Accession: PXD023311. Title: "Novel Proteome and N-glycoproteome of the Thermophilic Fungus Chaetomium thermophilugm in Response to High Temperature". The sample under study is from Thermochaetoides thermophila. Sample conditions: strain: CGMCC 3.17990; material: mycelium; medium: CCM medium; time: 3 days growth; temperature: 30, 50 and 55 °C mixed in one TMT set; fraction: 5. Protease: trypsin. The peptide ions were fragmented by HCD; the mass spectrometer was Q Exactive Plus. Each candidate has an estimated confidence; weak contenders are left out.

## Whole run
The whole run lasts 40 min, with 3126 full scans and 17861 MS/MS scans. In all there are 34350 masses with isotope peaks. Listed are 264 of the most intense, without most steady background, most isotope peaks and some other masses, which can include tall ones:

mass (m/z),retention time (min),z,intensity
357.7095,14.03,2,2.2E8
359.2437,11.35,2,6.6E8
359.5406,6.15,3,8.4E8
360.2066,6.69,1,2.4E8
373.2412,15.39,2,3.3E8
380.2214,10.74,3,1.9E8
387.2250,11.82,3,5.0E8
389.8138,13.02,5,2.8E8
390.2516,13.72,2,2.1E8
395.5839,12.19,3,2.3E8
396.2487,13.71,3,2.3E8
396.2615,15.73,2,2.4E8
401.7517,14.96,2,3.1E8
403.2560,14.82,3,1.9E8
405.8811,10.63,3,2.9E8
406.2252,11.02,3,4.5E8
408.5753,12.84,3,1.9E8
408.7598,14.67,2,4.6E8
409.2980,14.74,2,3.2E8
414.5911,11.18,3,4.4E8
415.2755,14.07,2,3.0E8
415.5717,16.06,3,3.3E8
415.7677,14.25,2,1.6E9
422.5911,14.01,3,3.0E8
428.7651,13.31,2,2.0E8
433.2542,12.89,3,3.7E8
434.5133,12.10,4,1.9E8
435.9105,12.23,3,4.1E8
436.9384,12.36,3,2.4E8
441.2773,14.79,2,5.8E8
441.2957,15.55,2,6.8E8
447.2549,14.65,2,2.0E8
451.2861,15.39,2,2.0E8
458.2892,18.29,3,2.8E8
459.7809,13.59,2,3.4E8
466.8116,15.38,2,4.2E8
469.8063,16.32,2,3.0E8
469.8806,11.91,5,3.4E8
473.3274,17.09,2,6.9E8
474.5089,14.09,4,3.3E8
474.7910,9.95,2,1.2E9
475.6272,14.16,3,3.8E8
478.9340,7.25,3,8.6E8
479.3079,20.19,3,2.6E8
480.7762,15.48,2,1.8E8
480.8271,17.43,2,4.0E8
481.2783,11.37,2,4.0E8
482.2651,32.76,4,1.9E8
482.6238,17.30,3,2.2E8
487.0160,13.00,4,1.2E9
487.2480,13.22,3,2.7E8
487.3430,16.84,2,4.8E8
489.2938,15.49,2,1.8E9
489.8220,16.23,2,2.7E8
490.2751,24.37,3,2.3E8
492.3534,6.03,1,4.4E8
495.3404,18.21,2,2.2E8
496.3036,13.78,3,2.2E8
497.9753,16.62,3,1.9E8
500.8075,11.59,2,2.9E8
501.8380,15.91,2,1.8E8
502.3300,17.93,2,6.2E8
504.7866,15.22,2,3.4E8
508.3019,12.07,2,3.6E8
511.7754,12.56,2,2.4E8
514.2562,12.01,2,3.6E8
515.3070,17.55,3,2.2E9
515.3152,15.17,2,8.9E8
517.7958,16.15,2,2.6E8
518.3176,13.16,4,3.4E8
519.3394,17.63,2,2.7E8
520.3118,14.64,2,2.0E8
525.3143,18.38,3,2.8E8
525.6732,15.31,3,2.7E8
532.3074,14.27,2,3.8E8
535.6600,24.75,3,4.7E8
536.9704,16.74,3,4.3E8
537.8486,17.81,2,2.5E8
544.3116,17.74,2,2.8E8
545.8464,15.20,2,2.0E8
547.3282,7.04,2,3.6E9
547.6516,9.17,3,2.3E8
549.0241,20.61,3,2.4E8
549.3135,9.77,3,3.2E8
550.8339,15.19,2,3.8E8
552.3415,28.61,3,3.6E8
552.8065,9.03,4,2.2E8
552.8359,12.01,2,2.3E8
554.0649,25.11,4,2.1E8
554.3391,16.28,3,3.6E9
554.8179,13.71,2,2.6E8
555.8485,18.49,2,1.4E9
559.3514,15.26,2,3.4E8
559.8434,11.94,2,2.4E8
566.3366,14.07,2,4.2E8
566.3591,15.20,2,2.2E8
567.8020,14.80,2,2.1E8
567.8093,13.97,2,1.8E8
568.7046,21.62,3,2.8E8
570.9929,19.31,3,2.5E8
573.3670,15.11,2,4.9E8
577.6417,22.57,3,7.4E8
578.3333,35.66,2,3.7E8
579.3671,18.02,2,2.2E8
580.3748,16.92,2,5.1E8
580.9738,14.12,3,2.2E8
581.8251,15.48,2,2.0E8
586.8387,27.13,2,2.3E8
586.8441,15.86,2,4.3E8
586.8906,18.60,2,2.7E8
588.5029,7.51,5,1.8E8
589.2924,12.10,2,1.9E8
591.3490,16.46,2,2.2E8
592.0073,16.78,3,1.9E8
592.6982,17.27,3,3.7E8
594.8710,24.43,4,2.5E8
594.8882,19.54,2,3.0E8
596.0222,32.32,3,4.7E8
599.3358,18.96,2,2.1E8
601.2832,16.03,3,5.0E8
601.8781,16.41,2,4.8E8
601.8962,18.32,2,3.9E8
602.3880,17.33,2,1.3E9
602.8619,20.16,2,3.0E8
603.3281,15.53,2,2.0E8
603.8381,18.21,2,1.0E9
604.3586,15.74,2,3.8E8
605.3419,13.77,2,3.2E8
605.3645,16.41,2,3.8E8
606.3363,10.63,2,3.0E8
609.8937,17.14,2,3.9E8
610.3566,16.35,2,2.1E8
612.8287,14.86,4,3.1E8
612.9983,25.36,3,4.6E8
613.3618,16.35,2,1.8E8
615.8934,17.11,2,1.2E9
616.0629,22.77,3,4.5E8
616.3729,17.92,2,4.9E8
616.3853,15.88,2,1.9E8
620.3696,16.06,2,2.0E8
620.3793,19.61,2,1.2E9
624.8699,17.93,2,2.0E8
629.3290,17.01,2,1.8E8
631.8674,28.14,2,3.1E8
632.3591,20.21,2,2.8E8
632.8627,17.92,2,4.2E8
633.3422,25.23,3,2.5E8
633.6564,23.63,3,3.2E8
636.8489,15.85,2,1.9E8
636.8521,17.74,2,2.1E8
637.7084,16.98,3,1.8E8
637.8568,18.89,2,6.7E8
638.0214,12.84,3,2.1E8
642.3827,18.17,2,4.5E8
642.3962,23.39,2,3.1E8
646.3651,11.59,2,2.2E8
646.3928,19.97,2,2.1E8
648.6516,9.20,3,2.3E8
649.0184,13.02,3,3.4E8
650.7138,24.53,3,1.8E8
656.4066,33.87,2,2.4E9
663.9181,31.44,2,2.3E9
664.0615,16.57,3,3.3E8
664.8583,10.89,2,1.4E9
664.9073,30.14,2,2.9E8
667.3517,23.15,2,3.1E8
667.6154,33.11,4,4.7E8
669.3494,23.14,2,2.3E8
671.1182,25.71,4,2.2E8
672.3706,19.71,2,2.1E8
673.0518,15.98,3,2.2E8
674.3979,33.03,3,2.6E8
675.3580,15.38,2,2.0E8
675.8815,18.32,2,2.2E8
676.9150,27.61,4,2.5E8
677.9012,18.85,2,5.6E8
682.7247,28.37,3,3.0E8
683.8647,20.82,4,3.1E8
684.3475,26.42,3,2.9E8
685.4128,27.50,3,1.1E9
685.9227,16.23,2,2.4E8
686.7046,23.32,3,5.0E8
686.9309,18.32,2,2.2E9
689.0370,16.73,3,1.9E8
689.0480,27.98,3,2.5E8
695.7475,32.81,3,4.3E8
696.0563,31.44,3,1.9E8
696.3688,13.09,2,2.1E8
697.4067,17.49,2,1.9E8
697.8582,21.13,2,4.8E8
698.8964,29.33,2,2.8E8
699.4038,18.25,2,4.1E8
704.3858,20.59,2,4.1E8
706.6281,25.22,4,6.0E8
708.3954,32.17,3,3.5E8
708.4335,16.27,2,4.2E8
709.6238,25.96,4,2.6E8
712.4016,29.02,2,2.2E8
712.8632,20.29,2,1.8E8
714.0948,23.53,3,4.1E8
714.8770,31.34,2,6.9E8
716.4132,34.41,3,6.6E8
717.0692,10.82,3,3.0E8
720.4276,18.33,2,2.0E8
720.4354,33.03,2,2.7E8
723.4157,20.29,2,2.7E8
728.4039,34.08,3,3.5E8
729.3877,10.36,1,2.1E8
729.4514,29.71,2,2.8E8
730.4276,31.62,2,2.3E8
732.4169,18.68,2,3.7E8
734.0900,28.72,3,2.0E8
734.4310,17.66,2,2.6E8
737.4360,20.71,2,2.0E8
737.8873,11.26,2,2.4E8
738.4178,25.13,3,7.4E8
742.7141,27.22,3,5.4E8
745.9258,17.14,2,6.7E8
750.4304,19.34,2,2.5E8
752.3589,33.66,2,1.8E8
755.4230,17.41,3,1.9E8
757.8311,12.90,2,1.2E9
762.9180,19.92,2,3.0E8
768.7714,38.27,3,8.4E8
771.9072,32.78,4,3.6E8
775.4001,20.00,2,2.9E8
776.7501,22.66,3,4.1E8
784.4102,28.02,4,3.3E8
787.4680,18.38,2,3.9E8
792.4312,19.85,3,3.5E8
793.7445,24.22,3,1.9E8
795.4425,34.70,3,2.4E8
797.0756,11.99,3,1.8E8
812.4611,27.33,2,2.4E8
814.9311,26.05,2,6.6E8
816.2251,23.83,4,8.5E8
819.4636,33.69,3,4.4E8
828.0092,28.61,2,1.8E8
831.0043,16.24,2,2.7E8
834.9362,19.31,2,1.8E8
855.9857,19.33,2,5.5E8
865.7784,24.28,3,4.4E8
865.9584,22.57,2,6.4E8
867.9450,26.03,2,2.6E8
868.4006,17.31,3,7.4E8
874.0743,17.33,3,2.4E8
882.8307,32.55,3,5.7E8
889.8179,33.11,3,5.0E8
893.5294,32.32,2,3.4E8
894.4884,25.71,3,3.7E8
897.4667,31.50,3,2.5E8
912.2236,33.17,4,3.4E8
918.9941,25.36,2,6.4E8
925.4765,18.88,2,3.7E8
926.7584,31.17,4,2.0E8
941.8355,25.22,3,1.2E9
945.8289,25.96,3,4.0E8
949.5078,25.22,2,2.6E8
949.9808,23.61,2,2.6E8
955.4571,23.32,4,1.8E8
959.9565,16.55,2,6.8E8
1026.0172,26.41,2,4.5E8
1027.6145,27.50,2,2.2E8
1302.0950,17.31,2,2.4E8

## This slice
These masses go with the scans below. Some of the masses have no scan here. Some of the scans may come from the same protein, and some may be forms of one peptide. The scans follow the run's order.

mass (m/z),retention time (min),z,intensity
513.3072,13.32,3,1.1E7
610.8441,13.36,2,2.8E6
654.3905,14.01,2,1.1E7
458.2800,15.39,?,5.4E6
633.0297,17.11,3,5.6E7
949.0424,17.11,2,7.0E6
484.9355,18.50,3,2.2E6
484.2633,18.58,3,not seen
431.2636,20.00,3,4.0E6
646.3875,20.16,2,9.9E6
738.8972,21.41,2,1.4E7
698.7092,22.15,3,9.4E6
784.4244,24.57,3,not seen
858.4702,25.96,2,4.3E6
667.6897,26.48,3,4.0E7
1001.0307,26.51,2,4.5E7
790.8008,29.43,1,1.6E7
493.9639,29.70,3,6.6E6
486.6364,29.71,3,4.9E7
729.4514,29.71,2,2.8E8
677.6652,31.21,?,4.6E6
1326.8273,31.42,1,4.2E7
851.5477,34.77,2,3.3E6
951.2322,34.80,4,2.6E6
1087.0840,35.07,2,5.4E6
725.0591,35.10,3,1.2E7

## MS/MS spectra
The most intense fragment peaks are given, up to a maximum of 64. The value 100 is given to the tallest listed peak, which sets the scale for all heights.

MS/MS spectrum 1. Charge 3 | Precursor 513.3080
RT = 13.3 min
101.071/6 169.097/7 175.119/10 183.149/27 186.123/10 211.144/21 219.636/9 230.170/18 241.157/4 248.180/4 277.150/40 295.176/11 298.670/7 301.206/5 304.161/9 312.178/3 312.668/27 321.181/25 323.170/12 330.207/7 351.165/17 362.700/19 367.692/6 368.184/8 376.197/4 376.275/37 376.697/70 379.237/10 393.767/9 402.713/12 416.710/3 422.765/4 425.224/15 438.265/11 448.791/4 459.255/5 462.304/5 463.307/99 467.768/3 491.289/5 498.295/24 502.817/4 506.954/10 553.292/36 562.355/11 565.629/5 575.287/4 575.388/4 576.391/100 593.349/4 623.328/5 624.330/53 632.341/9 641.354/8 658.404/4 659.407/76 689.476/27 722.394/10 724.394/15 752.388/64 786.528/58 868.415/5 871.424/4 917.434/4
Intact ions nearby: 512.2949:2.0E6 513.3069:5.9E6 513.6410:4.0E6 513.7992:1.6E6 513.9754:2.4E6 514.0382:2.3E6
Ions assigned: 376.275 y1 +K[+229.1629]; 463.307 y2 +S; 576.391 y3 +I; 689.476 y4 +L; 786.528 y5 +P; 393.767 y5++; 301.206 b1 +[+229.1629]-A; 438.265 b2 +H; 219.636 b2++; 553.292 b3 +D; 277.150 b3++; 624.330 b4 +A; 312.668 b4++; 752.388 b5 +Q; 376.697 b5++; 425.224 b6++ +P; 448.791 y6-H2O++; 367.692 b5-H2O++; 368.184 b5-NH3++; 416.710 b6-NH3++; 724.394 a5; 183.149 int PL-CO; 211.144 int PL; 101.071 imm(Q); 230.170 tag ion
Best match: [+229.1629]-AHDAQPLISK[+229.1629] (very high)
From: Structural maintenance of chromosomes protein (CTHT_0026200, G0S6B9, Chaetomium thermophilum)

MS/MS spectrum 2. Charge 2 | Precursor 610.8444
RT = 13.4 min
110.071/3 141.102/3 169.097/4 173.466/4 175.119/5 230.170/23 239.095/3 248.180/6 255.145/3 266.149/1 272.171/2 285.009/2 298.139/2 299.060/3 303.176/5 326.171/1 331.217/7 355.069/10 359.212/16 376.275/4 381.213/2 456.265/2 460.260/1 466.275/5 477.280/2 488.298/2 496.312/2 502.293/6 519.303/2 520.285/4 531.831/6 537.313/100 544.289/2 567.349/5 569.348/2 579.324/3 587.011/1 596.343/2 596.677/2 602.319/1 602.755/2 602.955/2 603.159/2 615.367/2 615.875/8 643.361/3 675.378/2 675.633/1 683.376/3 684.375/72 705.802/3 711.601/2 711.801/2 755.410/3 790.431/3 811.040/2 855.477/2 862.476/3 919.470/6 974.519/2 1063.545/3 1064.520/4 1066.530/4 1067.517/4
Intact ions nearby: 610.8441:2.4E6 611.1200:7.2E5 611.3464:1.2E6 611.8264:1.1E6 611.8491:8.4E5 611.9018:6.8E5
Ions assigned: 175.119 y1 +R; 272.171 y2 +P; 862.476 y8; 359.212 b1 +[+229.1629]-E; 456.265 b2 +P; 255.145 y2-NH3; 331.217 a1; 230.170 tag ion
Best match: [+229.1629]-EPTPPPTPR (low)
From: ML-like domain-containing protein (CTHT_0012020, G0S118, Chaetomium thermophilum), if the peptide is right

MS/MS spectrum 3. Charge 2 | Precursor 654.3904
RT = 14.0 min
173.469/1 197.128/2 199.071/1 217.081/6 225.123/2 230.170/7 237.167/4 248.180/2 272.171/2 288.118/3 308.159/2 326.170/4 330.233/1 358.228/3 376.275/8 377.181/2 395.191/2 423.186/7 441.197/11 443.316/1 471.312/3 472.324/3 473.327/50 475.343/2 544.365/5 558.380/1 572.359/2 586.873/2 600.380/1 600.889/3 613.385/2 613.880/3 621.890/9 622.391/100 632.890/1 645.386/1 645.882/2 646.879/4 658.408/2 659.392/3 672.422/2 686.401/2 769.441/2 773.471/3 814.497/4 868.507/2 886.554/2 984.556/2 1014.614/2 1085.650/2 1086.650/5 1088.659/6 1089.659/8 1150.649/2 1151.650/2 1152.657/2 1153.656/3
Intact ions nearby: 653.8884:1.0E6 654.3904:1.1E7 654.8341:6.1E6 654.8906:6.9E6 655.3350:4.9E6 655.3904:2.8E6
Ions assigned: 376.275 y1 +K[+229.1629]; 475.343 y2 +V; 358.228 b2 +[+229.1629]-GA; 471.312 b3 +L; 572.359 b4 +T; 686.401 b5 +N; 558.380 y3-CH4SO; 672.422 y4-CH4SO; 773.471 y5-CH4SO; 886.554 y6-CH4SO; 769.441 b6-CH4SO; 868.507 b7-CH4SO; 330.233 a2; 443.316 a3; 544.365 a4; 658.408 a5; 622.391 parent-CH4SO++; 645.386 parent-H2O++; 645.882 parent-NH3++; 230.170 tag ion
Best match: [+229.1629]-GALTNM[+15.9949]VK[+229.1629] (very high)
From: 5-methyltetrahydropteroyltriglutamate--homocysteine S-methyltransferase (CTHT_0023250, G0S4R4, Chaetomium thermophilum)

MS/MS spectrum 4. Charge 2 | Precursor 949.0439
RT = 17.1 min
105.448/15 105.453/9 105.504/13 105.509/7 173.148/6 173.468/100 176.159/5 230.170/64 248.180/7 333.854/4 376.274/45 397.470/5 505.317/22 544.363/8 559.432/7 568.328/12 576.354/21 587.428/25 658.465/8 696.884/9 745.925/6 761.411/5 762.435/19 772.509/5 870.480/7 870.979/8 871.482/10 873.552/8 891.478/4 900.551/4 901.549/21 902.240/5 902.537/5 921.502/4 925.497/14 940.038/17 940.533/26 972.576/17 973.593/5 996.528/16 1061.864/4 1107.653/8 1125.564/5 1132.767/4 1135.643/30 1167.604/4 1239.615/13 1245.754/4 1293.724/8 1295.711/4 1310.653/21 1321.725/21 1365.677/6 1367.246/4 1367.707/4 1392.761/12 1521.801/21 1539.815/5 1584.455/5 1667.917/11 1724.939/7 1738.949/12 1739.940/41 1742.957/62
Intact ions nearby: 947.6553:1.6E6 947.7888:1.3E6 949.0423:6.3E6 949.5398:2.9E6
Ions assigned: 376.274 y1 +K[+229.1629]; 505.317 y2 +E; 576.354 y3 +A; 762.435 y4 +W; 925.497 y5 +Y; 996.528 y6 +A; 1125.564 y7 +E; 1239.615 y8 +N; 1310.653 y9 +A; 587.428 b1 +[+229.1629]-K[+229.1629]; 658.465 b2 +A; 772.509 b3 +N; 901.549 b4 +E; 972.576 b5 +A; 1135.643 b6 +Y; 568.328 b6++; 1321.725 b7 +W; 1392.761 b8 +A; 696.884 b8++; 1521.801 b9 +E; 761.411 b9++; 559.432 a1; 873.552 a4; 1107.653 a6; 1293.724 a7; 940.038 parent-H2O++; 940.533 parent-NH3++; 230.170 tag ion
Best match: [+229.1629]-K[+229.1629]ANEAYWAEK[+229.1629] (very high)
From: 5-methyltetrahydropteroyltriglutamate--homocysteine S-methyltransferase (CTHT_0023250, G0S4R4, Chaetomium thermophilum)

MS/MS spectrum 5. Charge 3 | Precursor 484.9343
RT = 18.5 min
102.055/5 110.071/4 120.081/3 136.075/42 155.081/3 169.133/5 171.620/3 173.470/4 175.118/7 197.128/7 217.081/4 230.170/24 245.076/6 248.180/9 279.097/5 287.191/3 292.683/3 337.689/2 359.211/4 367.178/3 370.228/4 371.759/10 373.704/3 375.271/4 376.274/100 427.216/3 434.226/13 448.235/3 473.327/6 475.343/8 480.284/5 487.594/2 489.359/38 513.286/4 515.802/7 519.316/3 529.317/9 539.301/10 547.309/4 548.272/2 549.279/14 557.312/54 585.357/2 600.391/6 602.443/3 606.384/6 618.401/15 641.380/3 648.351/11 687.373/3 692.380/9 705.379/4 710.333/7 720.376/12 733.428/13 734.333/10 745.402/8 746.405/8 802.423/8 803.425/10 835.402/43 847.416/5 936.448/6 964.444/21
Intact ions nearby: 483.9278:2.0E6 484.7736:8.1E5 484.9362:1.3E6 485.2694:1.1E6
Ions assigned: 175.118 y1 +R; 448.235 y3 +C[+57.0215]L; 549.279 y4 +T; 745.402 y6 +PV; 287.191 b1 +[+229.1629]-G; 434.226 b2 +M[+15.9949]; 547.309 b3 +L; 648.351 b4 +T; 705.379 b5 +G; 802.423 b6 +P; 370.228 b2-CH4SO; 641.380 b5-CH4SO; 687.373 b5-H2O; 519.316 a3; 230.170 tag ion; 746.405 y6 13C; 803.425 b6 13C
Best match: [+229.1629]-GM[+15.9949]LTGPVTC[+57.0215]LR via the M+3 peak (high)
From: 5-methyltetrahydropteroyltriglutamate--homocysteine S-methyltransferase (CTHT_0023250, G0S4R4, Chaetomium thermophilum)

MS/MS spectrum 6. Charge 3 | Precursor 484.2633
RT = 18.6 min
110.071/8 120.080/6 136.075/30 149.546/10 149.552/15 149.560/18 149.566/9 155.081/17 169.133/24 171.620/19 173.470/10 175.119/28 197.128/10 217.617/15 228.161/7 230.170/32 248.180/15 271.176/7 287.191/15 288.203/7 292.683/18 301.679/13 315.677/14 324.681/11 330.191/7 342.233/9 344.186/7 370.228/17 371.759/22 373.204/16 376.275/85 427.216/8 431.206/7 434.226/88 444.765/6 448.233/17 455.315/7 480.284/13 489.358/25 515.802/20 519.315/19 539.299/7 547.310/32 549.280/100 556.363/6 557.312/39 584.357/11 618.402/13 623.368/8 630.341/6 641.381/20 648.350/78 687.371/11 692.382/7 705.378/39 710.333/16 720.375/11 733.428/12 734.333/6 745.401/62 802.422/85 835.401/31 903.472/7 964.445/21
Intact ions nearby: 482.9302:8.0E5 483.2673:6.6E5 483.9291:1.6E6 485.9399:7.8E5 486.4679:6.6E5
Ions assigned: 175.119 y1 +R; 288.203 y2 +L; 448.233 y3 +C[+57.0215]; 549.280 y4 +T; 324.681 y5++ +V; 745.401 y6 +P; 373.204 y6++; 903.472 y8 +TG; 287.191 b1 +[+229.1629]-G; 434.226 b2 +M[+15.9949]; 547.310 b3 +L; 705.378 b5 +TG; 271.176 y2-NH3; 431.206 y3-NH3; 370.228 b2-CH4SO; 584.357 b4-CH4SO; 630.341 b4-H2O; 641.381 b5-CH4SO; 687.371 b5-H2O; 519.315 a3; 155.081 int GP; 169.133 int PV-CO; 197.128 int PV; 230.170 tag ion
Best match: [+229.1629]-GM[+15.9949]LTGPVTC[+57.0215]LR via the M+1 peak (very high)
From: 5-methyltetrahydropteroyltriglutamate--homocysteine S-methyltransferase (CTHT_0023250, G0S4R4, Chaetomium thermophilum)

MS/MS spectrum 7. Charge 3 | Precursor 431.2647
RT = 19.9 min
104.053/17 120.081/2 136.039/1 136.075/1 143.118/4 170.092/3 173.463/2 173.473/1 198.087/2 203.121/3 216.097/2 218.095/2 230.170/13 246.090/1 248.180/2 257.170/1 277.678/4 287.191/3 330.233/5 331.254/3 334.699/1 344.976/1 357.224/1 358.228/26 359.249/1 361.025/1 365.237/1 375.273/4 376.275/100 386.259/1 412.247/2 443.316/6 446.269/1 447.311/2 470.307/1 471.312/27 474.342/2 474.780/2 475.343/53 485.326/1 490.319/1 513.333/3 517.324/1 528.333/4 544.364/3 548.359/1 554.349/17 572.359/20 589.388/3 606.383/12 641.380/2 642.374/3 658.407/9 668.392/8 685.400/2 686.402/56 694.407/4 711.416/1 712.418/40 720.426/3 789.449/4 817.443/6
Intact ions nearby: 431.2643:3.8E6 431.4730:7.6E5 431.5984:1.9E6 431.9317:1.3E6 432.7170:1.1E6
Compared with scan 3, the neutral mass is about 15.99 Da lighter. The peaks in common include scan 3's b2, b3, b4, b5, y1 and y2.
Ions assigned: 376.275 y1 +K[+229.1629]; 475.343 y2 +V; 606.383 y3 +M; 720.426 y4 +N; 287.191 b1 +[+229.1629]-G; 358.228 b2 +A; 471.312 b3 +L; 572.359 b4 +T; 686.402 b5 +N; 817.443 b6 +M; 359.249 y1-NH3; 554.349 b4-H2O; 668.392 b5-H2O; 330.233 a2; 443.316 a3; 544.364 a4; 658.407 a5; 789.449 a6; 198.087 int TN-H2O; 216.097 int TN; 218.095 int NM-CO; 246.090 int NM; 104.053 imm(M); 230.170 tag ion
Best match: [+229.1629]-GALTNMVK[+229.1629] (very high)
From: 5-methyltetrahydropteroyltriglutamate--homocysteine S-methyltransferase (CTHT_0023250, G0S4R4, Chaetomium thermophilum)

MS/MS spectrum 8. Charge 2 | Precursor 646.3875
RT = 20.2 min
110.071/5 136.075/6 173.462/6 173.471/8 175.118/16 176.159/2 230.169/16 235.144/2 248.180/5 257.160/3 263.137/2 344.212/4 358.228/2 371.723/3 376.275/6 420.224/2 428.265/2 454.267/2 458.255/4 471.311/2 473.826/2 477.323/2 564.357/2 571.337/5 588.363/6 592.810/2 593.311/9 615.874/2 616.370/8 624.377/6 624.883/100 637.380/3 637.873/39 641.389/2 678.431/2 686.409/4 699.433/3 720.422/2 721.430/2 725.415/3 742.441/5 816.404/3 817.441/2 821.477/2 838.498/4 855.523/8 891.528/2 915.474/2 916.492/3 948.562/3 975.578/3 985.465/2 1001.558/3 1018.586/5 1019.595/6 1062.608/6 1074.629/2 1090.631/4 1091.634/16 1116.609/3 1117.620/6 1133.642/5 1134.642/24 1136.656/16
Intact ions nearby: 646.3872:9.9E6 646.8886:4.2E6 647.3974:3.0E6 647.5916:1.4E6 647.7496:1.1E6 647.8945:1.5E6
The same neutral mass as scan 7, at another charge and at about the same time. Shared peaks include scan 7's b2, b3, b6, y1 and y4.
Ions assigned: 376.275 y1 +K[+229.1629]; 720.422 y4 +NMV; 821.477 y5 +T; 358.228 b2 +[+229.1629]-GA; 471.311 b3 +L; 817.441 b6 +TNM; 637.873 parent-NH3++; 230.169 tag ion
Best match: [+229.1629]-GALTNMVK[+229.1629] (high)
From: 5-methyltetrahydropteroyltriglutamate--homocysteine S-methyltransferase (CTHT_0023250, G0S4R4, Chaetomium thermophilum)

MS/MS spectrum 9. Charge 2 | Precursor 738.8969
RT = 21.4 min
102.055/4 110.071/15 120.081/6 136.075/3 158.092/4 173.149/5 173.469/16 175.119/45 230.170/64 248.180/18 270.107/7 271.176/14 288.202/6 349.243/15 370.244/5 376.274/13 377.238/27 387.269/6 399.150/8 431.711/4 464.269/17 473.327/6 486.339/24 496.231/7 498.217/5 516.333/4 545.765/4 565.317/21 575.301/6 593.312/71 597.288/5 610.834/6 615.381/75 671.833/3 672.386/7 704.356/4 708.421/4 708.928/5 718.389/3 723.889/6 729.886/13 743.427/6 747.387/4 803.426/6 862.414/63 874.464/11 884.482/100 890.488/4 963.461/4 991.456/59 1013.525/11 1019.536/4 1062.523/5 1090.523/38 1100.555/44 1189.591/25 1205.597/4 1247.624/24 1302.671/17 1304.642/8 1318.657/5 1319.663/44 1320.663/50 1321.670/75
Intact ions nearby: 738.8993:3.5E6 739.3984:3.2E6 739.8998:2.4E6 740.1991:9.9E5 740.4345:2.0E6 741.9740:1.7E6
Ions assigned: 175.119 y1 +R; 288.202 y2 +I; 387.269 y3 +V; 486.339 y4 +V; 615.381 y5 +E; 884.482 y8 +PGD; 1013.525 y9 +E; 1100.555 y10 +S; 377.238 b1 +[+229.1629]-F; 464.269 b2 +S; 593.312 b3 +E; 747.387 b5 +PG; 862.414 b6 +D; 991.456 b7 +E; 1090.523 b8 +V; 1189.591 b9 +V; 1302.671 b10 +I; 158.092 y1-NH3; 271.176 y2-NH3; 370.244 y3-NH3; 575.301 b3-H2O; 349.243 a1; 565.317 a3; 963.461 a7; 1062.523 a8; 729.886 parent-H2O++; 270.107 int PGD; 399.150 int EPGD; 498.217 int PGDEV; 597.288 int PGDEVV; 102.055 imm(E); 120.081 imm(F); 230.170 tag ion
Best match: [+229.1629]-FSEPGDEVVIR (very high)
From: Structural maintenance of chromosomes protein (CTHT_0026200, G0S6B9, Chaetomium thermophilum)

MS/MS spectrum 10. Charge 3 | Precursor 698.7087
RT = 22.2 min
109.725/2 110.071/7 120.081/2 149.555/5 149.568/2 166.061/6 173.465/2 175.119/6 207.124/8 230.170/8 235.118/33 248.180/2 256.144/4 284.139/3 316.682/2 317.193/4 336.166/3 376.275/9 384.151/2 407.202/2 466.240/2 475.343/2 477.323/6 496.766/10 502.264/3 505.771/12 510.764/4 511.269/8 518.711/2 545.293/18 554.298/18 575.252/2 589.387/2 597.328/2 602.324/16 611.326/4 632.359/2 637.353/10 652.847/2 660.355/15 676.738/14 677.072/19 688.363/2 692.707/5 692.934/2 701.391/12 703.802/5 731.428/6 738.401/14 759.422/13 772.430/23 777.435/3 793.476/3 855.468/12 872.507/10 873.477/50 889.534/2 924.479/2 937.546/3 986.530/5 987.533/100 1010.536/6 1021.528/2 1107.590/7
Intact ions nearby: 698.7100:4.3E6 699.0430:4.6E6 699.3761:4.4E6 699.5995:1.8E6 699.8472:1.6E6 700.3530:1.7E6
Ions assigned: 175.119 y1 +R; 317.193 y3 +AA; 602.324 y6 +GVE; 701.391 y7 +V; 772.430 y8 +A; 873.477 y9 +T; 1010.536 y10 +H; 505.771 y10++; 1107.590 y11 +P; 554.298 y11++; 660.355 b4; 759.422 b5 +V; 872.507 b6 +L; 987.533 b7 +D; 611.326 b9++ +PH; 496.766 y10-H2O++; 545.293 y11-H2O++; 652.847 b10-H2O++; 688.363 b11-H2O++; 632.359 a4; 731.428 a5; 692.707 parent-H2O+++; 207.124 int PH-CO; 235.118 int PH; 336.166 int PHT; 407.202 int PHTA; 110.071 imm(H); 230.170 tag ion
Best match: [+229.1629]-Q[-17.0265]VGYVLDPHTAVGVEAAR (moderate)
From: Threonine synthase (CTHT_0002020, G0RZ80, Chaetomium thermophilum), if the peptide is right

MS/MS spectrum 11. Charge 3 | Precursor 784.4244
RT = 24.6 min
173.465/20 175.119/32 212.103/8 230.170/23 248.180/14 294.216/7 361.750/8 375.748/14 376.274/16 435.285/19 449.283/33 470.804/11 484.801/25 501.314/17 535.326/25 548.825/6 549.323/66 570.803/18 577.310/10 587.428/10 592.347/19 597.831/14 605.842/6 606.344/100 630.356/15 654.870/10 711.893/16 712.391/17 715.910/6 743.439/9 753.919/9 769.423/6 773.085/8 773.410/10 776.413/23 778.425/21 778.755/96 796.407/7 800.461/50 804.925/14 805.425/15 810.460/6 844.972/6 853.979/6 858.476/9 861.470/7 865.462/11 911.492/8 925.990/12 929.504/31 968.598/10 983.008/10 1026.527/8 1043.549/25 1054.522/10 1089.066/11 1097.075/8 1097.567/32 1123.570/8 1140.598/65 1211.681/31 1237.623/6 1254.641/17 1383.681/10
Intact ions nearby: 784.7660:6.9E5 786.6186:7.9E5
Ions assigned: 175.119 y1 +R; 501.314 y4 +NLV; 630.356 y5 +E; 743.439 y6 +L; 800.461 y7 +G; 929.504 y8 +E; 1043.549 y9 +N; 1140.598 y10 +P; 570.803 y10++; 1254.641 y11 +N; 1383.681 y12 +E; 587.428 b1 +[+229.1629]-K[+229.1629]; 294.216 b1++; 375.748 b2++ +Y; 449.283 b3++ +F; 968.598 b4 +A; 484.801 b4++; 549.323 b5++ +E; 1211.681 b6 +N; 606.344 b6++; 654.870 b7++ +P; 711.893 b8++ +N; 776.413 b9++ +E; 804.925 b10++ +G; 861.470 b11++ +L; 925.990 b12++ +E; 983.008 b13++ +N; 911.492 y8-H2O; 1026.527 y9-NH3; 1123.570 y10-NH3; 1237.623 y11-NH3; 597.831 b6-NH3++; 796.407 b10-NH3++; 778.425 parent-H2O+++; 778.755 parent-NH3+++; 212.103 int NP; 230.170 tag ion; 712.391 b8++ 13C; 805.425 b10++ 13C
Best match: [+229.1629]-K[+229.1629]YFAENPNEGLENLVR (high)
From: Bromo domain-containing protein (CTHT_0038800, G0S8N9, Chaetomium thermophilum)

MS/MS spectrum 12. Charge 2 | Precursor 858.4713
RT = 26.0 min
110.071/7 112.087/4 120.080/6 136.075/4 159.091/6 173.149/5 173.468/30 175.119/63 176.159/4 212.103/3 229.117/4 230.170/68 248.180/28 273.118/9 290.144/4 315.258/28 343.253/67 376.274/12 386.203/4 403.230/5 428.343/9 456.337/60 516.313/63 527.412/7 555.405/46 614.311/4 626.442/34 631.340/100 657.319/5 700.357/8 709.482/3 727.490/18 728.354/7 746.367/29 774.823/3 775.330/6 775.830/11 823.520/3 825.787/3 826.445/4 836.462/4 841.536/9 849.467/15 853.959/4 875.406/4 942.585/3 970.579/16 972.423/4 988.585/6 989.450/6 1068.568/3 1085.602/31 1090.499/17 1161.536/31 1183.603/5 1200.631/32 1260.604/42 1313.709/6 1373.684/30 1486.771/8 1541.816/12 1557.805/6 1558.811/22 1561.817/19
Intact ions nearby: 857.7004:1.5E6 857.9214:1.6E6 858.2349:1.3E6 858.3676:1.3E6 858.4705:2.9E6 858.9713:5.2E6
Ions assigned: 175.119 y1 +R; 290.144 y2 +D; 403.230 y3 +L; 516.313 y4 +I; 631.340 y5 +D; 746.367 y6 +N[+0.9840]; 875.406 y7 +E; 989.450 y8 +N; 1090.499 y9 +T; 1161.536 y10 +A; 1260.604 y11 +V; 1373.684 y12 +I; 343.253 b1 +[+229.1629]-L; 456.337 b2 +I; 555.405 b3 +V; 626.442 b4 +A; 727.490 b5 +T; 841.536 b6 +N; 970.579 b7 +E; 1085.602 b8 +N[+0.9840]; 1200.631 b9 +D; 1313.709 b10 +I; 1541.816 b12 +LD; 273.118 y2-NH3; 386.203 y3-NH3; 614.311 y5-NH3; 728.354 y6-H2O; 972.423 y8-NH3; 709.482 b5-H2O; 823.520 b6-H2O; 1068.568 b8-NH3; 1183.603 b9-NH3; 315.258 a1; 428.343 a2; 527.412 a3; 942.585 a7; 849.467 parent-H2O++; 229.117 int DI; 112.087 imm(R-NH3); 230.170 tag ion
Best match: [+229.1629]-LIVATNEN[+0.9840]DILDR (very high)
From: Threonine synthase (CTHT_0002020, G0RZ80, Chaetomium thermophilum)

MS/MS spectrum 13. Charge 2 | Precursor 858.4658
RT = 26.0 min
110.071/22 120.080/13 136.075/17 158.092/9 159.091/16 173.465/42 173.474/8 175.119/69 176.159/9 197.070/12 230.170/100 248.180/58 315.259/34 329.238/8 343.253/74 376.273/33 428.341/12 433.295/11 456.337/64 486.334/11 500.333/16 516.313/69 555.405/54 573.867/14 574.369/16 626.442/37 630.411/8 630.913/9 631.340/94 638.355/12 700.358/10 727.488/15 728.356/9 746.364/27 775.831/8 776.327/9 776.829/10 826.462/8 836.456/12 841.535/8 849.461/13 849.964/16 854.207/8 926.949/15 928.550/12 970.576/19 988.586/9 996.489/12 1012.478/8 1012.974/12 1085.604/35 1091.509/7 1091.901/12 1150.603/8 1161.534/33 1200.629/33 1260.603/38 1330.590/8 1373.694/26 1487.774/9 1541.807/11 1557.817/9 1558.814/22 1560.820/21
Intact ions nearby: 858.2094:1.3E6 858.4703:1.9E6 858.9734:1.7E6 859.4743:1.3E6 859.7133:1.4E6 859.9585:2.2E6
Same precursor as scan 12 and at about the same time. Recurring here: that scan's b9, y1, y4, y5, y6, y10, y11 and y12.
Ions assigned: 175.119 y1 +R; 516.313 y4 +ILD; 631.340 y5 +D; 746.364 y6 +N[+0.9840]; 1161.534 y10; 1260.603 y11 +V; 1373.694 y12 +I; 343.253 b1 +[+229.1629]-L; 456.337 b2 +I; 555.405 b3 +V; 626.442 b4 +A; 727.488 b5 +T; 841.535 b6 +N; 970.576 b7 +E; 1085.604 b8 +N[+0.9840]; 1200.629 b9 +D; 158.092 y1-NH3; 728.356 y6-H2O; 315.259 a1; 428.341 a2; 849.461 parent-H2O++; 849.964 parent-NH3++; 230.170 tag ion
Best match: [+229.1629]-LIVATNEN[+0.9840]DILDR (very high)
From: Threonine synthase (CTHT_0002020, G0RZ80, Chaetomium thermophilum)

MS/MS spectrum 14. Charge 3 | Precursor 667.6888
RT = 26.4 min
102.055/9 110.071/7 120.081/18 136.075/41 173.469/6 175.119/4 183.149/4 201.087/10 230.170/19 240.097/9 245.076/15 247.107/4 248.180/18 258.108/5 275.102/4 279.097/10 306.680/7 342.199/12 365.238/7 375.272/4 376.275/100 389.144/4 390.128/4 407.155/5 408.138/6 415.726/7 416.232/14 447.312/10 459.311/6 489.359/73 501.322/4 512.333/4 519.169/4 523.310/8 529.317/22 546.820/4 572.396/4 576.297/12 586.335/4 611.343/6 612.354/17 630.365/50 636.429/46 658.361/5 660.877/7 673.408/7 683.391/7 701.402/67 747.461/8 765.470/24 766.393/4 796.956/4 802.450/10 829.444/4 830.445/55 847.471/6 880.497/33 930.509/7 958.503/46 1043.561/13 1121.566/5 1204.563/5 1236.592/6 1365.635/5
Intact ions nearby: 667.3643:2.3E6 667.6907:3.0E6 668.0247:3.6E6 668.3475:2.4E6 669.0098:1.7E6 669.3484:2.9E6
Ions assigned: 376.275 y1 +K[+229.1629]; 489.359 y2 +I; 636.429 y3 +F; 765.470 y4 +E; 880.497 y5 +D; 1043.561 y6 +Y; 416.232 b2 +[+229.1629]-GE; 529.317 b3 +I; 630.365 b4 +T; 701.402 b5 +A; 830.445 b6 +E; 958.503 b7 +Q; 1121.566 b8 +Y; 1236.592 b9 +D; 1365.635 b10 +E; 747.461 y4-H2O; 612.354 b4-H2O; 683.391 b5-H2O; 501.322 a3; 673.408 a5; 802.450 a6; 930.509 a7; 201.087 int AE; 240.097 int EQ-H2O; 245.076 int DE; 258.108 int EQ; 279.097 int YD; 390.128 int YDE-H2O; 407.155 int QYD; 408.138 int YDE; 102.055 imm(E); 120.081 imm(F); 136.075 imm(Y); 230.170 tag ion
Best match: [+229.1629]-GEITAEQYDEFIK[+229.1629] (very high)
From: 5-methyltetrahydropteroyltriglutamate--homocysteine S-methyltransferase (CTHT_0023250, G0S4R4, Chaetomium thermophilum)

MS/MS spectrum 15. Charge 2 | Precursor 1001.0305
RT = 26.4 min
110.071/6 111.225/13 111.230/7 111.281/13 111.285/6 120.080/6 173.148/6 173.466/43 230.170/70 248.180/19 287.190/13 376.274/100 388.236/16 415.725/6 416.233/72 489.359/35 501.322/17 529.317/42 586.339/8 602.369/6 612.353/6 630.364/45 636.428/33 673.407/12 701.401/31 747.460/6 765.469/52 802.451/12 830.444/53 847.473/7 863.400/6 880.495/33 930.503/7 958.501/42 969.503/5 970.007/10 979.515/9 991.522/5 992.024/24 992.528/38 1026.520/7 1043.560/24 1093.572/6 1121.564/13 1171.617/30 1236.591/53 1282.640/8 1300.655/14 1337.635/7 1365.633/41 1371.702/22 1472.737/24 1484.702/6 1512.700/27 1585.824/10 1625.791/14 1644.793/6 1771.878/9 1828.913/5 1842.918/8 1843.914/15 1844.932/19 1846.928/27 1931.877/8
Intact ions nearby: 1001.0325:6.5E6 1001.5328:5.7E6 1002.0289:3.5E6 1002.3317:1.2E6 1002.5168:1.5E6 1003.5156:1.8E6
The same neutral mass as scan 14, in a different charge state and at about the same time. Recurring here: that scan's b9, b10, y1, y2, y3, y4, y5 and y6.
Ions assigned: 376.274 y1 +K[+229.1629]; 489.359 y2 +I; 636.428 y3 +F; 765.469 y4 +E; 880.495 y5 +D; 1043.560 y6 +Y; 1171.617 y7 +Q; 1300.655 y8 +E; 1371.702 y9 +A; 1472.737 y10 +T; 1585.824 y11 +I; 287.190 b1 +[+229.1629]-G; 416.233 b2 +E; 529.317 b3 +I; 630.364 b4 +T; 701.401 b5 +A; 830.444 b6 +E; 958.501 b7 +Q; 1121.564 b8 +Y; 1236.591 b9 +D; 1365.633 b10 +E; 1512.700 b11 +F; 1625.791 b12 +I; 747.460 y4-H2O; 1282.640 y8-H2O; 612.353 b4-H2O; 388.236 a2; 501.322 a3; 602.369 a4; 673.407 a5; 802.451 a6; 930.503 a7; 1093.572 a8; 1337.635 a10; 1484.702 a11; 992.024 parent-H2O++; 120.080 imm(F); 230.170 tag ion; 992.528 parent-H2O++ 13C
Best match: [+229.1629]-GEITAEQYDEFIK[+229.1629] (very high)
From: 5-methyltetrahydropteroyltriglutamate--homocysteine S-methyltransferase (CTHT_0023250, G0S4R4, Chaetomium thermophilum)

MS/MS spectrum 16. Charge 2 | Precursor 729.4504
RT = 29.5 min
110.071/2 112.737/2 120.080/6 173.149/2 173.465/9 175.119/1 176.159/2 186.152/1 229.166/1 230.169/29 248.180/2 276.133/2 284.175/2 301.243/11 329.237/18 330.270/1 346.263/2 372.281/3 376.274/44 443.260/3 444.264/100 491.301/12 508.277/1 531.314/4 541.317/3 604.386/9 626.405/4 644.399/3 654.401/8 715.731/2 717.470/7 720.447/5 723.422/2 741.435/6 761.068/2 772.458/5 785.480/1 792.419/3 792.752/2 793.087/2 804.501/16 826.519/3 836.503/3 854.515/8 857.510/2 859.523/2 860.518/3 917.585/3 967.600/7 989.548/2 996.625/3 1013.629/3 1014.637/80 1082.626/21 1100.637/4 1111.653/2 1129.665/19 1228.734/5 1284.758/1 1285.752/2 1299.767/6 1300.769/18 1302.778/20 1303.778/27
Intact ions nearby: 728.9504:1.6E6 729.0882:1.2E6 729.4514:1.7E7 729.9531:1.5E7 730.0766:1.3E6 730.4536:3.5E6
Ions assigned: 376.274 y1 +K[+229.1629]; 491.301 y2 +D; 604.386 y3 +I; 717.470 y4 +L; 804.501 y5 +S; 917.585 y6 +I; 1014.637 y7 +P; 1129.665 y8 +D; 329.237 b1 +[+229.1629]-V; 444.264 b2 +D; 541.317 b3 +P; 654.401 b4 +I; 741.435 b5 +S; 854.515 b6 +L; 967.600 b7 +I; 1082.626 b8 +D; 996.625 y7-H2O; 1111.653 y8-H2O; 723.422 b5-H2O; 836.503 b6-H2O; 301.243 a1; 626.405 a4; 826.519 a6; 720.447 parent-H2O++; 230.169 tag ion
Best match: [+229.1629]-VDPISLIDK[+229.1629] (very high)
From: 5-methyltetrahydropteroyltriglutamate--homocysteine S-methyltransferase (CTHT_0023250, G0S4R4, Chaetomium thermophilum)

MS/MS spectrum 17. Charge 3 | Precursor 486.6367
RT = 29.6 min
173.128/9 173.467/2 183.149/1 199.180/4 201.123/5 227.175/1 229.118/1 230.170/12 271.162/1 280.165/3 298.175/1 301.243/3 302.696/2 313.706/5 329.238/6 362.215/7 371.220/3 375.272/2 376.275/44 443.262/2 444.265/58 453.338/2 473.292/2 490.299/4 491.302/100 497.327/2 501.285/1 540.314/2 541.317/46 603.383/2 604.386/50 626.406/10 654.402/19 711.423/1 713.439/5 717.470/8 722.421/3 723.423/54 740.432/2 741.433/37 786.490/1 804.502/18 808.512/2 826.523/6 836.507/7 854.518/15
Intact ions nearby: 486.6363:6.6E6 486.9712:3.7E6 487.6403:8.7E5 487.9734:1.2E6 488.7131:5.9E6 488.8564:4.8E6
Same neutral mass as scan 16, at another charge and at about the same time. The peaks in common include scan 16's b4, b5, b6, y1, y2, y3, y4 and y5.
Ions assigned: 376.275 y1 +K[+229.1629]; 491.302 y2 +D; 604.386 y3 +I; 302.696 y3++; 717.470 y4 +L; 804.502 y5 +S; 329.238 b1 +[+229.1629]-V; 444.265 b2 +D; 541.317 b3 +P; 654.402 b4 +I; 741.433 b5 +S; 854.518 b6 +L; 473.292 y2-H2O; 786.490 y5-H2O; 723.423 b5-H2O; 836.507 b6-H2O; 301.243 a1; 626.406 a4; 713.439 a5; 826.523 a6; 173.128 int IS-CO; 199.180 int LI-CO; 201.123 int IS; 227.175 int LI; 229.118 int ID; 280.165 int PIS-H2O; 298.175 int PIS; 230.170 tag ion
Best match: [+229.1629]-VDPISLIDK[+229.1629] (very high)
From: 5-methyltetrahydropteroyltriglutamate--homocysteine S-methyltransferase (CTHT_0023250, G0S4R4, Chaetomium thermophilum)

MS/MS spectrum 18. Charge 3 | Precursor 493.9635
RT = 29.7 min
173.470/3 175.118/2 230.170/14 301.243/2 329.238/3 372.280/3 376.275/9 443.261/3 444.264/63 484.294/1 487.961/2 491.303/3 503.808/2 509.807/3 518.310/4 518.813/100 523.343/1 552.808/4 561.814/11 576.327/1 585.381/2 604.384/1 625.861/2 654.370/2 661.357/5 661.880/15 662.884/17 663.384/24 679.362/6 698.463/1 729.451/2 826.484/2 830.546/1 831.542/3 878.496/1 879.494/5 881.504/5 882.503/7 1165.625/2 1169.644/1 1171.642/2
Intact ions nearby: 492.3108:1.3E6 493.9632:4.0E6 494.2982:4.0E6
Ions assigned: no assignments
Best match: not identified

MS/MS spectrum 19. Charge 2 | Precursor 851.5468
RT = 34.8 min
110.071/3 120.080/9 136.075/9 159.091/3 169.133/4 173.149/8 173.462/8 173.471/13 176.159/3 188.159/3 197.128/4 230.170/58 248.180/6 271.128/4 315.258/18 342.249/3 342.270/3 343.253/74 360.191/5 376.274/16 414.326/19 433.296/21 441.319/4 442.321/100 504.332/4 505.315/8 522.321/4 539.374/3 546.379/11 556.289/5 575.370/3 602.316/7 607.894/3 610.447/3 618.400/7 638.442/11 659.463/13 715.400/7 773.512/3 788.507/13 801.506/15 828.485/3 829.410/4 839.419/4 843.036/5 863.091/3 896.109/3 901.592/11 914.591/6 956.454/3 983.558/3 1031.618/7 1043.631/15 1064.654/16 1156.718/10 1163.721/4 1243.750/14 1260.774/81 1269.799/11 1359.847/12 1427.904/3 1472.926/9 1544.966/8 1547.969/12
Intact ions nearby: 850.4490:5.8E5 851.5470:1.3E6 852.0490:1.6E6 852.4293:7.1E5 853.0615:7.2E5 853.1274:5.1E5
Ions assigned: no assignments
Best match: unassigned

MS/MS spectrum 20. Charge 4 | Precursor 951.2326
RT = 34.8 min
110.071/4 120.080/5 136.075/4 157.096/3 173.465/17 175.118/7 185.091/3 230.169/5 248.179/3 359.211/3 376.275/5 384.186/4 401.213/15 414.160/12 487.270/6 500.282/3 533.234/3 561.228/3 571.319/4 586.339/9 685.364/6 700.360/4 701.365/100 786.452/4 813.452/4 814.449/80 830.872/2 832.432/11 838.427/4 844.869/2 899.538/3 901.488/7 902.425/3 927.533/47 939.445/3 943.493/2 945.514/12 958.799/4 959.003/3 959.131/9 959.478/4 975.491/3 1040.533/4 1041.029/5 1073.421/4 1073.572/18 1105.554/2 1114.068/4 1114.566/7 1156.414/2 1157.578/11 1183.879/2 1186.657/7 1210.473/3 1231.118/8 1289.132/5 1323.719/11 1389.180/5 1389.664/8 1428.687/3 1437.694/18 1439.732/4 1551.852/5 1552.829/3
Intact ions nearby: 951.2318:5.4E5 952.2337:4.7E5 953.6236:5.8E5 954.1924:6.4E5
Ions assigned: 175.118 y1 +R; 401.213 y3 +PE; 500.282 y4 +V; 571.319 y5 +A; 685.364 y6 +N; 832.432 y7 +F; 945.514 y8 +L; 1073.572 y9 +Q; 1186.657 y10 +I; 1323.719 y11 +H; 901.488 y15++; 959.003 y16++ +D; 1040.533 y17++ +Y; 1114.068 y18++ +F; 1157.578 y19++ +S; 1231.118 y20++ +F; 1437.694 y24++; 958.799 y24+++; 1105.554 y28+++; 359.211 b1 +[+229.1629]-E; 487.270 b3 +AG; 586.339 b4 +V; 701.365 b5 +D; 814.449 b6 +I; 927.533 b7 +I; 384.186 y3-NH3; 786.452 a6; 899.538 a7; 157.096 int GV; 185.091 int PS; 414.160 int PSND; 561.228 int PSNDF; 110.071 imm(H); 120.080 imm(F); 136.075 imm(Y); 230.169 tag ion; 959.131 y24+++ 13C; 1041.029 y17++ 13C; 1114.566 y18++ 13C
Best match: [+229.1629]-EAGVDIIPSNDFSFYDHILDHIQLFNAVPER via the M+1 peak (very high)
From: 5-methyltetrahydropteroyltriglutamate--homocysteine S-methyltransferase (CTHT_0023250, G0S4R4, Chaetomium thermophilum)

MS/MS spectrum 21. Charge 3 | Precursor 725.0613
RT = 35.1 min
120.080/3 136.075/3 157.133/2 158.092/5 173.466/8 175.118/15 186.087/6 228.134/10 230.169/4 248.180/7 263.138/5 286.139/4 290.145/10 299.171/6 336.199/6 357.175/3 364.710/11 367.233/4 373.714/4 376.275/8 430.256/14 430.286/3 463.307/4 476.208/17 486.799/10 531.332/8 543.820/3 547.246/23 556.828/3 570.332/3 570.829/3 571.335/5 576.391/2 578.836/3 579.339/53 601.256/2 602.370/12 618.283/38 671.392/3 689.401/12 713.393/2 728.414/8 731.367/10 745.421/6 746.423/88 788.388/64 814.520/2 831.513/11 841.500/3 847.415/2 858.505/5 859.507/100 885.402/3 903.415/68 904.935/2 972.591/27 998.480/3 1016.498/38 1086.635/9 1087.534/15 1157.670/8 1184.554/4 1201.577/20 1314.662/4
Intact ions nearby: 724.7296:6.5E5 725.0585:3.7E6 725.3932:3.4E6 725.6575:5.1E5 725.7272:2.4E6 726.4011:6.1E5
Ions assigned: 175.118 y1 +R; 290.145 y2 +D; 476.208 y4 +GE; 547.246 y5 +A; 618.283 y6 +A; 731.367 y7 +L; 788.388 y8 +G; 903.415 y9 +D; 1016.498 y10 +L; 1087.534 y11 +A; 1201.577 y12 +N; 1314.662 y13 +L; 430.286 b2 +[+229.1629]-TV; 531.332 b3 +T; 602.370 b4 +A; 689.401 b5 +S; 746.423 b6 +G; 859.507 b7 +L; 972.591 b8 +L; 1086.635 b9 +N; 1157.670 b10 +A; 158.092 y1-NH3; 601.256 y6-NH3; 885.402 y9-H2O; 998.480 y10-H2O; 1184.554 y12-NH3; 671.392 b5-H2O; 728.414 b6-H2O; 841.500 b7-H2O; 831.513 a7; 186.087 int NA; 228.134 int LN; 286.139 int LDG; 299.171 int LNA; 357.175 int ALDG; 230.169 tag ion
Best match: [+229.1629]-TVTASGLLNALDGLAAGEDR (very high)
From: Putative mitochondrial chaperone protein (CTHT_0056430, G0SC96, Chaetomium thermophilum)

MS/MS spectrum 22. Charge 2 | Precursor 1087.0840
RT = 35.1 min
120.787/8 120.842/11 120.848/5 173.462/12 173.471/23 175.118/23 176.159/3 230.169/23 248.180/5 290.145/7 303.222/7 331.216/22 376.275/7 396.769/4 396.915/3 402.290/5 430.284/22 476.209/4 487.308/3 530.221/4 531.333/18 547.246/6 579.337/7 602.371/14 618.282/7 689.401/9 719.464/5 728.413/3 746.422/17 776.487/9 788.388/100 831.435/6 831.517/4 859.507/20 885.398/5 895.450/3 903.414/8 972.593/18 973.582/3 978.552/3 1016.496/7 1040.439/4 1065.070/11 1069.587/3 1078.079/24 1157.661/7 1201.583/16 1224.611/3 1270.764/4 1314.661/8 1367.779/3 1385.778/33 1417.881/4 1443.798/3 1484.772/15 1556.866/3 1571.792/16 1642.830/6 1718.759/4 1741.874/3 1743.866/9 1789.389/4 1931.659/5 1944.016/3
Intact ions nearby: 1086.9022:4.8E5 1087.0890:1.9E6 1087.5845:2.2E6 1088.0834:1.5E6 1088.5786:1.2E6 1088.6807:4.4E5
The same neutral mass as scan 21, at another charge and at about the same time. The peaks in common include that scan's y4, y5, y6, y8, y9, y10, y12 and y13.
Ions assigned: 175.118 y1 +R; 290.145 y2 +D; 476.209 y4 +GE; 547.246 y5 +A; 618.282 y6 +A; 788.388 y8 +GL; 903.414 y9 +D; 1016.496 y10 +L; 1201.583 y12 +NA; 1314.661 y13 +L; 1484.772 y15 +GL; 1571.792 y16 +S; 1642.830 y17 +A; 331.216 b1 +[+229.1629]-T; 430.284 b2 +V; 531.333 b3 +T; 602.371 b4 +A; 689.401 b5 +S; 746.422 b6 +G; 859.507 b7 +L; 972.593 b8 +L; 1157.661 b10 +NA; 1270.764 b11 +L; 1385.778 b12 +D; 530.221 y5-NH3; 885.398 y9-H2O; 728.413 b6-H2O; 1367.779 b12-H2O; 303.222 a1; 402.290 a2; 831.517 a7; 1078.079 parent-H2O++; 230.169 tag ion
Best match: [+229.1629]-TVTASGLLNALDGLAAGEDR (very high)
From: Putative mitochondrial chaperone protein (CTHT_0056430, G0SC96, Chaetomium thermophilum)

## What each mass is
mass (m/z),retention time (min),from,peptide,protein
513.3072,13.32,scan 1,[+229.1629]-AHDAQPLISK[+229.1629],Structural maintenance of chromosomes protein (G0S6B9)
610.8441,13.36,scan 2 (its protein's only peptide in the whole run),[+229.1629]-EPTPPPTPR (only a guess),"ML-like domain-containing protein (G0S118), if the peptide is right (rests on one peptide)"
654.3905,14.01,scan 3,[+229.1629]-GALTNM[+15.9949]VK[+229.1629],5-methyltetrahydropteroyltriglutamate--homocysteine S-methyltransferase (G0S4R4)
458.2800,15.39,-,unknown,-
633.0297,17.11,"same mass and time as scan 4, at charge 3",[+229.1629]-K[+229.1629]ANEAYWAEK[+229.1629],5-methyltetrahydropteroyltriglutamate--homocysteine S-methyltransferase (G0S4R4)
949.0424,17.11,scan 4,[+229.1629]-K[+229.1629]ANEAYWAEK[+229.1629],5-methyltetrahydropteroyltriglutamate--homocysteine S-methyltransferase (G0S4R4)
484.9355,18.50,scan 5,[+229.1629]-GM[+15.9949]LTGPVTC[+57.0215]LR via the M+3 peak,5-methyltetrahydropteroyltriglutamate--homocysteine S-methyltransferase (G0S4R4)
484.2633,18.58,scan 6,[+229.1629]-GM[+15.9949]LTGPVTC[+57.0215]LR via the M+1 peak,5-methyltetrahydropteroyltriglutamate--homocysteine S-methyltransferase (G0S4R4)
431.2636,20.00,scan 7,[+229.1629]-GALTNMVK[+229.1629],5-methyltetrahydropteroyltriglutamate--homocysteine S-methyltransferase (G0S4R4)
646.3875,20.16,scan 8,[+229.1629]-GALTNMVK[+229.1629],5-methyltetrahydropteroyltriglutamate--homocysteine S-methyltransferase (G0S4R4)
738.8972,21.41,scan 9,[+229.1629]-FSEPGDEVVIR,Structural maintenance of chromosomes protein (G0S6B9)
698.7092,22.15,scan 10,[+229.1629]-Q[-17.0265]VGYVLDPHTAVGVEAAR (uncertain),"Threonine synthase (G0RZ80), if the peptide is right"
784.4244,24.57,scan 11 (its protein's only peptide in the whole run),[+229.1629]-K[+229.1629]YFAENPNEGLENLVR,Bromo domain-containing protein (G0S8N9) (rests on one peptide)
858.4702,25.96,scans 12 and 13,[+229.1629]-LIVATNEN[+0.9840]DILDR,Threonine synthase (G0RZ80)
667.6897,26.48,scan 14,[+229.1629]-GEITAEQYDEFIK[+229.1629],5-methyltetrahydropteroyltriglutamate--homocysteine S-methyltransferase (G0S4R4)
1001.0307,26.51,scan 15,[+229.1629]-GEITAEQYDEFIK[+229.1629],5-methyltetrahydropteroyltriglutamate--homocysteine S-methyltransferase (G0S4R4)
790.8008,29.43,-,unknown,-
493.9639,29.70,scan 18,unknown,-
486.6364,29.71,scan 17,[+229.1629]-VDPISLIDK[+229.1629],5-methyltetrahydropteroyltriglutamate--homocysteine S-methyltransferase (G0S4R4)
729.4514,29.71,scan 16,[+229.1629]-VDPISLIDK[+229.1629],5-methyltetrahydropteroyltriglutamate--homocysteine S-methyltransferase (G0S4R4)
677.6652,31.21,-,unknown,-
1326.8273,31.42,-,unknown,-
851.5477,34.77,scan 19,unknown,-
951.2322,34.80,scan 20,[+229.1629]-EAGVDIIPSNDFSFYDHILDHIQLFNAVPER via the M+1 peak,5-methyltetrahydropteroyltriglutamate--homocysteine S-methyltransferase (G0S4R4)
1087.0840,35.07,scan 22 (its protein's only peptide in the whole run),[+229.1629]-TVTASGLLNALDGLAAGEDR,Putative mitochondrial chaperone protein (G0SC96) (rests on one peptide)
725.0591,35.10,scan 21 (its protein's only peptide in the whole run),[+229.1629]-TVTASGLLNALDGLAAGEDR,Putative mitochondrial chaperone protein (G0SC96) (rests on one peptide)

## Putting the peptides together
- Scans 1 and 9: 2 peptides of Structural maintenance of chromosomes protein (CTHT_0026200, G0S6B9, Chaetomium thermophilum). These scans cover residues 89-99 and 595-604 of its 1207 residues.
- Scans 3, 4, 5, 6, 7, 8, 14, 15, 16, 17 and 20: 6 peptides of 5-methyltetrahydropteroyltriglutamate--homocysteine S-methyltransferase (CTHT_0023250, G0S4R4, Chaetomium thermophilum). These scans cover residues 20-29, 52-82, 178-186, 460-472, 560-570 and 749-756 of its 769 residues.